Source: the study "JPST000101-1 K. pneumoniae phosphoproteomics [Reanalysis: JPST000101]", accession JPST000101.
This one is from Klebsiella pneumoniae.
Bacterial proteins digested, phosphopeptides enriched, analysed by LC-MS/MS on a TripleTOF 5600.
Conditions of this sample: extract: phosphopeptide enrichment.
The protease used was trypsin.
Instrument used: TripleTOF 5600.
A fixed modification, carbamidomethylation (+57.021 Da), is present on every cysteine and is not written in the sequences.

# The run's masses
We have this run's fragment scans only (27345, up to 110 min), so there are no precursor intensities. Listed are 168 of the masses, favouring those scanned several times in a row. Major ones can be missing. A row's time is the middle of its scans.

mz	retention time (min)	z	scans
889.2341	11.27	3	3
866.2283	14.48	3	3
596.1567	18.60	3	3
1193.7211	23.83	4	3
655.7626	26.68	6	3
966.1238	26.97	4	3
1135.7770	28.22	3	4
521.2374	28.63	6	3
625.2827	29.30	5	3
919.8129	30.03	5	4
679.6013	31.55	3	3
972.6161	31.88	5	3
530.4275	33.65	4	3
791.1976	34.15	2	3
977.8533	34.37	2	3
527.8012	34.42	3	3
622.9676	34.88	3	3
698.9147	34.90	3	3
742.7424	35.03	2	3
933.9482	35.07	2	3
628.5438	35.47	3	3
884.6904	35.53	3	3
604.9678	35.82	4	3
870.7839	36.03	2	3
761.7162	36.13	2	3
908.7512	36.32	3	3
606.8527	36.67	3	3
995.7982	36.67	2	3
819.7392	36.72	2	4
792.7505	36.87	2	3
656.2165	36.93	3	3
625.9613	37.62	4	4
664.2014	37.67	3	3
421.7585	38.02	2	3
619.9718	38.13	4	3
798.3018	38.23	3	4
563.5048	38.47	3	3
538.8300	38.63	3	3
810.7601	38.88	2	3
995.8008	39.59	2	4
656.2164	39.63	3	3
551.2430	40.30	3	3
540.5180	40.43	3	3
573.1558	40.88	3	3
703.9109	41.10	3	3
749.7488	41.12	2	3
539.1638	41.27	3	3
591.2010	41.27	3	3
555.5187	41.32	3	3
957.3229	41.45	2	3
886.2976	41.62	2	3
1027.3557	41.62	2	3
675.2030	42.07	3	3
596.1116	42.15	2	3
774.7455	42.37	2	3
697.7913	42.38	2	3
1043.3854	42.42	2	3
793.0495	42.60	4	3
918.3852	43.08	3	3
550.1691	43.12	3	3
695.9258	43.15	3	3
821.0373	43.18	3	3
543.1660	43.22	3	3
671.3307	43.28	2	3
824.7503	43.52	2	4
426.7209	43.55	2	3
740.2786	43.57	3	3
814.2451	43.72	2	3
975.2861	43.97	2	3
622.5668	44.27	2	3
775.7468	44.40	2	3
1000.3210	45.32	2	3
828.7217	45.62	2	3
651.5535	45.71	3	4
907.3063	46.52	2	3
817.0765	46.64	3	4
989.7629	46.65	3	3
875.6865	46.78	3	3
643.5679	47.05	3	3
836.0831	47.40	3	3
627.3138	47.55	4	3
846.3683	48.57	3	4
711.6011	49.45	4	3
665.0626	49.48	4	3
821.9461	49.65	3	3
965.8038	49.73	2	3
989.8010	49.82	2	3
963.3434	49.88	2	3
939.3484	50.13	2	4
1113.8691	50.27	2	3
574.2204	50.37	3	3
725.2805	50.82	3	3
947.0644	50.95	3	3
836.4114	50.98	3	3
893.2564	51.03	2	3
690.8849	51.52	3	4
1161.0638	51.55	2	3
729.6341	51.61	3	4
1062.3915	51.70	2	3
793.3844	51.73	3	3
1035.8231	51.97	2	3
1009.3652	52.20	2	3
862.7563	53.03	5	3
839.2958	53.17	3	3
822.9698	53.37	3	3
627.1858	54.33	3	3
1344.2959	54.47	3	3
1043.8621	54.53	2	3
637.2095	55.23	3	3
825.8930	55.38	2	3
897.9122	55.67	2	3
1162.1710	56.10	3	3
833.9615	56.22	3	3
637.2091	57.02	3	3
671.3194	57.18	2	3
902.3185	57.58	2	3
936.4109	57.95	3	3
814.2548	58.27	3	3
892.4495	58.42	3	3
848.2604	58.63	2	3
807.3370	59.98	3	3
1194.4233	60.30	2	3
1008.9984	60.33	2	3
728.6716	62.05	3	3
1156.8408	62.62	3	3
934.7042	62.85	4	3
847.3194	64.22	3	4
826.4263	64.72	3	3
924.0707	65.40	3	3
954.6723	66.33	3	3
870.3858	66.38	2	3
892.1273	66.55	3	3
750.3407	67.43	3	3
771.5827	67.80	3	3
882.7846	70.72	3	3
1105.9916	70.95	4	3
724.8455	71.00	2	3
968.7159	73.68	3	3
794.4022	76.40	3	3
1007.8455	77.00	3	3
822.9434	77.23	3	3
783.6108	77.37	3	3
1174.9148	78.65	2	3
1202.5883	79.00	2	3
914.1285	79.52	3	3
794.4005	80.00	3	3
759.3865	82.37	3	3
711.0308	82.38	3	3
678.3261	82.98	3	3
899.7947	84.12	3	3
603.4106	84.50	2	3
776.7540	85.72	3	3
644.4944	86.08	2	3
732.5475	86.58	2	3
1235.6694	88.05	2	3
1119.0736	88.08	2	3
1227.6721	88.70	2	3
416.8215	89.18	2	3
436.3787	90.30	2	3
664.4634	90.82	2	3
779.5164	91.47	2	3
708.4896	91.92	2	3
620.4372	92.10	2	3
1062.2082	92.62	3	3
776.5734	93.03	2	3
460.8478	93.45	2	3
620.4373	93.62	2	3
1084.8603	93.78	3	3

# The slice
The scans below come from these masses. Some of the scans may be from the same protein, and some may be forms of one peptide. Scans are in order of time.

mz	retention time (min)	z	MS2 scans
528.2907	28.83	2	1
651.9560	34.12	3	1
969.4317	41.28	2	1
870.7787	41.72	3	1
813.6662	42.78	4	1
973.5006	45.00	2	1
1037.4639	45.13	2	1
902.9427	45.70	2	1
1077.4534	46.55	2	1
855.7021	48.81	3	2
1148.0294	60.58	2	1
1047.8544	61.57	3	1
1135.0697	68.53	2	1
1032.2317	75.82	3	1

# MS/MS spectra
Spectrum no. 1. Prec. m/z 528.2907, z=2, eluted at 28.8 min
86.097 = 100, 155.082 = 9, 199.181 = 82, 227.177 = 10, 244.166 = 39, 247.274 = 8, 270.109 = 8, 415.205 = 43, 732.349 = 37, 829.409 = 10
Peak assignments:
immonium L/I: 86.097
PG internal: 155.082
a2: 199.181
b2: 227.177
y2: 244.166
PGD internal: 270.109
y8++: 415.205
y7: 732.349
y8: 829.409
First choice: IIPGDSTQPK
Confidence in the match: 90%
Source protein: Fimbrial protein (NCTC9637_01517, A0A377W0K6)

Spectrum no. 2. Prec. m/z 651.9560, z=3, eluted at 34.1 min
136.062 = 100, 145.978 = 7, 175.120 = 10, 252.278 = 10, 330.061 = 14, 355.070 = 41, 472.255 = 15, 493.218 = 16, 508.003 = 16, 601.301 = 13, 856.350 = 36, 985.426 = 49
Peak assignments:
y1: 175.120
y4: 472.255
y9++: 493.218
y5: 601.301
b7: 856.350
y9: 985.426
First choice: LHEEEM[+15.9949]ALPGDDEPAER
Confidence in the match: 90%
Source protein: Ribonuclease E (rne, A0A483RWA9)

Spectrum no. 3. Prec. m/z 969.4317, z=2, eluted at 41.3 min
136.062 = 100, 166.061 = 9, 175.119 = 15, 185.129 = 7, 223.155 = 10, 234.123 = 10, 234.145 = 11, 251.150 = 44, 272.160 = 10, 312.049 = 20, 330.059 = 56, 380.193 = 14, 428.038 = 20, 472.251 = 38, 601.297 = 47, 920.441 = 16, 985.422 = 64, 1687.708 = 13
Relative to scan 2, the neutral mass is about 16.00 Da lighter. The peaks in common include that scan's y1, y4, y5 and y9.
Peak assignments:
y1: 175.119
AL internal: 185.129
a2: 223.155
b2: 251.150
b3: 380.193
y4: 472.251
y5: 601.297
y9: 985.422
y15: 1687.708
First choice: LHEEEMALPGDDEPAER
Confidence in the match: 90%
Source protein: Ribonuclease E (rne, A0A483RWA9)

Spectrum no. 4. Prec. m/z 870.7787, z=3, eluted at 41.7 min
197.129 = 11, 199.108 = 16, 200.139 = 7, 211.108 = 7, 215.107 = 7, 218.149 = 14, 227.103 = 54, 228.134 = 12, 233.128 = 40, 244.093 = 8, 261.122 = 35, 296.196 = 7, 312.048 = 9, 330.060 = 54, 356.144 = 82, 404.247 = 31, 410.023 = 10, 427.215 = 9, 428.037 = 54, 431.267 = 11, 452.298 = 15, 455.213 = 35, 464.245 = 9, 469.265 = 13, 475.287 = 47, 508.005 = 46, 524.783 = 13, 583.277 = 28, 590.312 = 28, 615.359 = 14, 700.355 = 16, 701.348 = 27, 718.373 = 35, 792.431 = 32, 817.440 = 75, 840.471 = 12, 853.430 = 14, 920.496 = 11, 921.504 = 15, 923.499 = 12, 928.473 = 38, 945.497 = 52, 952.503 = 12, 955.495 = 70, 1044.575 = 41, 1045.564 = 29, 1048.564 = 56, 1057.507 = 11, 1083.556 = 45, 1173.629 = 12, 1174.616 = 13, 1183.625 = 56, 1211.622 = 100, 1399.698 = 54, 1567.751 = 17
Peak assignments:
PV internal: 197.129
PE-CO internal: 199.108
y2-H2O: 200.139
y2: 218.149
PE internal: 227.103
VQ internal: 228.134
a2: 233.128
QD internal: 244.093
b2: 261.122
PVV internal: 296.196
PEE internal: 356.144
y4: 404.247
PVVR internal: 452.298
PEEV internal: 455.213
y9-H2O++: 464.245
y5: 475.287
y6: 590.312
b5: 615.359
y13++: 700.355
y7-NH3: 701.348
y7: 718.373
y8: 817.440
b7: 840.471
y9-NH3: 928.473
y9: 945.497
b8: 955.495
y10: 1044.575
b9: 1083.556
a10: 1183.625
b10: 1211.622
y13: 1399.698
First choice: YPVVRPQDQQPEEVQVQDASVAK
Confidence in the match: 99%
Source protein: Ribonuclease E (rne, A0A483RWA9)

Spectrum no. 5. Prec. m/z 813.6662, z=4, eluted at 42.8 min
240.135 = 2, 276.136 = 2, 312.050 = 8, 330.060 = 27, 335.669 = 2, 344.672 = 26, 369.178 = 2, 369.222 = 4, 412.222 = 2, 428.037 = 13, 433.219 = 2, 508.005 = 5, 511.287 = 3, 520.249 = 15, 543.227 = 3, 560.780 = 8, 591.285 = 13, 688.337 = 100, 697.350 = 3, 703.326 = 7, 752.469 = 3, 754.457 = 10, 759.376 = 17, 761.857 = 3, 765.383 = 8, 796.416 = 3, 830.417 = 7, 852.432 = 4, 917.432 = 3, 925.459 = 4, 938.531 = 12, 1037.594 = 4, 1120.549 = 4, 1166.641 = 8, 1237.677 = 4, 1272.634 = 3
Peak assignments:
AAP internal: 240.135
y7-H2O++: 335.669
y7++: 344.672
PSVQ internal: 412.222
y4: 433.219
PSVQV internal: 511.287
y5: 520.249
y6: 591.285
y7: 688.337
b7: 752.469
y8: 759.376
y9: 830.417
y10: 917.432
b9: 938.531
b10: 1037.594
b11: 1166.641
b12: 1237.677
First choice: KLPSVQVADVEATQQEEKPVASSAAPASSGNR
Confidence in the match: 90%
Source protein: LPS-assembly lipoprotein LptE (rlpB, A6T6A2)

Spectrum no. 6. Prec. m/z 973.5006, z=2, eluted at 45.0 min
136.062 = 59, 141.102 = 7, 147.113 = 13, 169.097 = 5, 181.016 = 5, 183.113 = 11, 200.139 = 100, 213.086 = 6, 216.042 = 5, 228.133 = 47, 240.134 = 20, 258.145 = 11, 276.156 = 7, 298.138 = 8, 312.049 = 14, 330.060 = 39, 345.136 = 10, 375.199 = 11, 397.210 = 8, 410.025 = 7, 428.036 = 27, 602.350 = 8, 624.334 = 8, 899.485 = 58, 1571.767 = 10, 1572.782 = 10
Peak assignments:
PA-CO internal: 141.102
y1: 147.113
PA internal: 169.097
a2: 200.139
b2: 228.133
y2-H2O: 258.145
y2: 276.156
PAE internal: 298.138
b3: 375.199
PAEV internal: 397.210
y5: 602.350
PAEVQV internal: 624.334
y8: 899.485
b15: 1571.767
b15 isotope: 1572.782
First choice: NIFSGAEEAKPAEVQVEK
Confidence in the match: 90%
Source protein: Ribonuclease E (rne, A0A483RWA9)

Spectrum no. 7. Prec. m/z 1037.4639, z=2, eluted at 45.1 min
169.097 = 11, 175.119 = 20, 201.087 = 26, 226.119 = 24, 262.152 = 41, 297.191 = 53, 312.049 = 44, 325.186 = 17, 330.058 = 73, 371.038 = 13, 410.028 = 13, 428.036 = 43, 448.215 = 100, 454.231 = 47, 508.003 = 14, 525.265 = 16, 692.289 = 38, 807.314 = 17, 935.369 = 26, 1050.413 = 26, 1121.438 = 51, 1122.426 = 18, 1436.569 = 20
Peak assignments:
PA internal: 169.097
y1: 175.119
b2: 201.087
PAG internal: 226.119
y2: 262.152
PAGV internal: 325.186
y4: 448.215
PAGVE internal: 454.231
y6: 692.289
y7: 807.314
y8: 935.369
y9: 1050.413
y10: 1121.438
y13: 1436.569
First choice: AELPAGVESVADQDEN[+0.9840]GESR
Confidence in the match: 98%
Source protein: Ribonuclease E (rne, A0A483RWA9)

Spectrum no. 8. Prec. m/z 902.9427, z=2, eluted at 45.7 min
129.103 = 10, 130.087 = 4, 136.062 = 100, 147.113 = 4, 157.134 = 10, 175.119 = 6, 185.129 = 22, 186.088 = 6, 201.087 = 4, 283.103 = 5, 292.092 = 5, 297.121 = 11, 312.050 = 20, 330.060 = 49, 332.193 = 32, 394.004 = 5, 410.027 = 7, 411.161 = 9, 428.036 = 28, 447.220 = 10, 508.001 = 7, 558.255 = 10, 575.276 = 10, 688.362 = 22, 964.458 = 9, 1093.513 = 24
Peak assignments:
y1-H2O: 129.103
y1-NH3: 130.087
y1: 147.113
a2: 157.134
b2: 185.129
y3: 332.193
y4: 447.220
y5-NH3: 558.255
y5: 575.276
y6: 688.362
y9: 1093.513
First choice: LAEGQNVEFEIQDGQK
Confidence in the match: 99%
Source protein: Cold shock protein CspC (cspC, W9BPN2)

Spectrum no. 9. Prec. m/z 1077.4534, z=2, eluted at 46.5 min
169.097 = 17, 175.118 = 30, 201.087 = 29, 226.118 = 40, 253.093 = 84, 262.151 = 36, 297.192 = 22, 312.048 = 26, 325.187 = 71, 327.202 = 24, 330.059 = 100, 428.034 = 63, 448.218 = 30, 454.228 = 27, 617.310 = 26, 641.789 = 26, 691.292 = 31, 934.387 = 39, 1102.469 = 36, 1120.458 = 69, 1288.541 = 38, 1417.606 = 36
Peak assignments:
y1: 175.118
b2: 201.087
PAG internal: 226.118
y2: 262.151
PAGV internal: 325.187
y4: 448.218
PAGVE internal: 454.228
y6: 691.292
b9: 934.387
y10: 1120.458
y12-H3PO4: 1288.541
y13-H3PO4: 1417.606
First choice: AELPAGVES[+79.9663]VADQDENGESR at M+1
Confidence in the match: 90%
Source protein: Ribonuclease E (rne, A0A483RWA9)

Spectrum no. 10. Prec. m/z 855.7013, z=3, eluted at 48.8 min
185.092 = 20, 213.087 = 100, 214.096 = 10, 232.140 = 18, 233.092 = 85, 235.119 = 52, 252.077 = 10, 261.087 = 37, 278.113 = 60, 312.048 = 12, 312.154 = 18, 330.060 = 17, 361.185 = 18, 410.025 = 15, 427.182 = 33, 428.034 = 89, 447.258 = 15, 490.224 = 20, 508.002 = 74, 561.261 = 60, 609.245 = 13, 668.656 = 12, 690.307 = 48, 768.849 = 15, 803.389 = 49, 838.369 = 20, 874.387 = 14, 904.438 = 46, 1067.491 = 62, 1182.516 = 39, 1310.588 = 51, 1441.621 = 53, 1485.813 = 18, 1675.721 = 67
Peak assignments:
PD-CO internal: 185.092
PD internal: 213.087
y2: 232.140
PH internal: 235.119
b2-NH3: 261.087
b2: 278.113
PDV internal: 312.154
y3: 361.185
PDVD internal: 427.182
y4: 490.224
y5: 561.261
PHMQD internal: 609.245
y6: 690.307
y7: 803.389
y14++: 838.369
y8: 904.438
y9: 1067.491
y10: 1182.516
y11: 1310.588
y12: 1441.621
y14: 1675.721
First choice: YNPDVDDAPHMQDYTLEAEEGR
Confidence in the match: 99%
Source protein: Succinate dehydrogenase iron-sulfur subunit (sdhB, A6T6F3)

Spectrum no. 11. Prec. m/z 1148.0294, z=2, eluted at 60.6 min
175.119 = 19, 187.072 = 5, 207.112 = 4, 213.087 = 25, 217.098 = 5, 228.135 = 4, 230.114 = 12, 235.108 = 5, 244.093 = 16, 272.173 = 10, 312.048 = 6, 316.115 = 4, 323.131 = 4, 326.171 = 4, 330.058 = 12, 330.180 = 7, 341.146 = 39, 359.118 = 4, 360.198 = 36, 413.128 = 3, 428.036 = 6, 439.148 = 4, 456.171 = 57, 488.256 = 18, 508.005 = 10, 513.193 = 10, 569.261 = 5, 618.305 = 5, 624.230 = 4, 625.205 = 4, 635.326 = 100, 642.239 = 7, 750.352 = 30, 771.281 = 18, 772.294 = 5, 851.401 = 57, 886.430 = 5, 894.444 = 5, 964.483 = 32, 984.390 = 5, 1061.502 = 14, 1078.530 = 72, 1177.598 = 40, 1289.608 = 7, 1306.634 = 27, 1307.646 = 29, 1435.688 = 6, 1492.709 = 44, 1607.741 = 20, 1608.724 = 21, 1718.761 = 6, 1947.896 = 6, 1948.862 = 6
Peak assignments:
y1: 175.119
GE internal: 187.072
a2: 207.112
PD internal: 213.087
b2-H2O: 217.098
NL internal: 228.135
b2: 235.108
DQ internal: 244.093
GEE internal: 316.115
LPD internal: 326.171
b3-H2O: 330.180
PDQ internal: 341.146
DQD internal: 359.118
y3: 360.198
PDQD internal: 456.171
y4: 488.256
PDQDG internal: 513.193
y5-NH3: 618.305
y5: 635.326
PDQDGE internal: 642.239
y6: 750.352
y7: 851.401
y8: 964.483
y9-NH3: 1061.502
y9: 1078.530
y10: 1177.598
y11-NH3: 1289.608
y11: 1306.634
y11 isotope: 1307.646
y12: 1435.688
y13: 1492.709
y14: 1607.741
y15-NH3: 1718.761
First choice: FSLPDQDGEEVNLTDFQGQR
Confidence in the match: 99%
Source protein: thioredoxin-dependent peroxiredoxin (bcp, A6TCA3)

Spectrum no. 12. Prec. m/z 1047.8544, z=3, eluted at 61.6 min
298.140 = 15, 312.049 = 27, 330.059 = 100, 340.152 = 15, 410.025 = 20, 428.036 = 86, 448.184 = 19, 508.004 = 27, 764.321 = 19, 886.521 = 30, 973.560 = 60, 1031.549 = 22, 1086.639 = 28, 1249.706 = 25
Peak assignments:
b3-H2O: 298.140
VSCT internal: 448.184
y8: 886.521
y9: 973.560
y10: 1086.639
y11: 1249.706
First choice: VTDVSCTVSVNGQGSDANVYLSPVTLTEVK at M+2
Confidence in the match: 25%
Other candidates: VTDVSCTVSVN[+0.9840]GQGSDANVYLSPVTLTEVK at M+1 (confidence 25%); VTDVSCTVSVNGQGSDAN[+0.9840]VYLSPVTLTEVK at M+1 (confidence 5%)
Deamidation and a 13C precursor both add about 1 Da.
Source protein: Fimbrial protein (NCTC9637_01517, A0A377W0K6), if the peptide is right

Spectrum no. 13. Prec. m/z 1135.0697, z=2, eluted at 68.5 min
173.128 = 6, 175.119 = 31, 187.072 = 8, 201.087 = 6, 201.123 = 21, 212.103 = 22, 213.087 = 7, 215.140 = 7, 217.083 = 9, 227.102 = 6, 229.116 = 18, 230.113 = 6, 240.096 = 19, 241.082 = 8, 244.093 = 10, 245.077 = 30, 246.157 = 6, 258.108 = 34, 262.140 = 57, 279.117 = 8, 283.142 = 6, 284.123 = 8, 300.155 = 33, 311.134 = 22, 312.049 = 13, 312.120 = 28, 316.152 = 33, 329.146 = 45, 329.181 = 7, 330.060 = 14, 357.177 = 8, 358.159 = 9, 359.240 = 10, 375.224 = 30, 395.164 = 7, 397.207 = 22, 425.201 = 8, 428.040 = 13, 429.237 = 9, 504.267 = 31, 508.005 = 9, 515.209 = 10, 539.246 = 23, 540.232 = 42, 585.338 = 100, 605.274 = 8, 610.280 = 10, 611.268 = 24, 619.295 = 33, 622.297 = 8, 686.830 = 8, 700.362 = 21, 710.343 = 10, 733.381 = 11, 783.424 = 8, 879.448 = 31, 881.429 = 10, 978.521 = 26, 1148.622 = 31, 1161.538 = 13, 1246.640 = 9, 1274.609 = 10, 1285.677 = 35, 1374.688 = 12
Peak assignments:
DA internal: 187.072
EA internal: 201.087
ID-CO internal: 201.123
DE-CO internal: 217.083
ID internal: 229.116
a2: 230.113
b2-H2O: 240.096
b2-NH3: 241.082
DE internal: 245.077
b2: 258.108
y2: 262.140
AID internal: 300.155
b3-H2O: 311.134
b3-NH3: 312.120
b3: 329.146
VEQ internal: 357.177
IDE internal: 358.159
y3: 375.224
b4-NH3: 425.201
y4: 504.267
b5-H2O: 539.246
b5-NH3: 540.232
b6-H2O: 610.280
b6-NH3: 611.268
y5: 619.295
b7-NH3: 710.343
y7: 879.448
y8: 978.521
y10: 1148.622
b12-NH3: 1274.609
y11: 1285.677
First choice: QEAIDAVEQHGIVFIDEIDK
Confidence in the match: 99%
Source protein: ATP-dependent protease ATPase subunit HslU (hslU_1, A0A4P0XKM2)

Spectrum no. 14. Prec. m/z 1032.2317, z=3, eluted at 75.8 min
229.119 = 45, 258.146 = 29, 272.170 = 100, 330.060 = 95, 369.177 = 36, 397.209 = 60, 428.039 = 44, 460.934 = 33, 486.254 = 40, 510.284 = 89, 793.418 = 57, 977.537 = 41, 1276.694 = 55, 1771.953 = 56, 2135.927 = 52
Peak assignments:
b2: 229.119
SAV internal: 258.146
b4-H2O: 369.177
y7++: 397.209
b5: 486.254
y7: 793.418
y9: 977.537
y12: 1276.694
y17: 1771.953
First choice: VESAVVEPVAEIVPEAVVAEVIAPHSEPVK at M+1
Confidence in the match: 60%
Source protein: Ribonuclease E (rne, A0A483RWA9), if the peptide is right

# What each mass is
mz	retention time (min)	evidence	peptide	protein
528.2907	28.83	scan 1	IIPGDSTQPK	Fimbrial protein (A0A377W0K6)
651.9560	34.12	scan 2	LHEEEM[+15.9949]ALPGDDEPAER	rne
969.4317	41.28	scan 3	LHEEEMALPGDDEPAER	rne
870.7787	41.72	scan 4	YPVVRPQDQQPEEVQVQDASVAK	rne
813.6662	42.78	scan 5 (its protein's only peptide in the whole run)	KLPSVQVADVEATQQEEKPVASSAAPASSGNR	rlpB (rests on one peptide)
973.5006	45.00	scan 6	NIFSGAEEAKPAEVQVEK	rne
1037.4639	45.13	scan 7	AELPAGVESVADQDEN[+0.9840]GESR	rne
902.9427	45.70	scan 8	LAEGQNVEFEIQDGQK	cspC
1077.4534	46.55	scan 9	AELPAGVES[+79.9663]VADQDENGESR at M+1	rne
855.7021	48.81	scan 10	YNPDVDDAPHMQDYTLEAEEGR	sdhB
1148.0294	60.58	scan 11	FSLPDQDGEEVNLTDFQGQR	bcp
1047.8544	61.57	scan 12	VTDVSCTVSVNGQGSDANVYLSPVTLTEVK at M+2 (only a guess)	Fimbrial protein (A0A377W0K6), if the peptide is right
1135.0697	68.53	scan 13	QEAIDAVEQHGIVFIDEIDK	ATP-dependent protease ATPase subunit HslU (A0A4P0XKM2)
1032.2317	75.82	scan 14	VESAVVEPVAEIVPEAVVAEVIAPHSEPVK at M+1 (uncertain)	rne, if the peptide is right

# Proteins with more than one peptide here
- Scans 2, 3, 4, 6, 7 and 9: 4 peptides of Ribonuclease E (rne, A0A483RWA9). These scans cover residues 505-521, 577-594, 776-795 and 852-874 of its 1082 residues. Scan 14 may belong here too.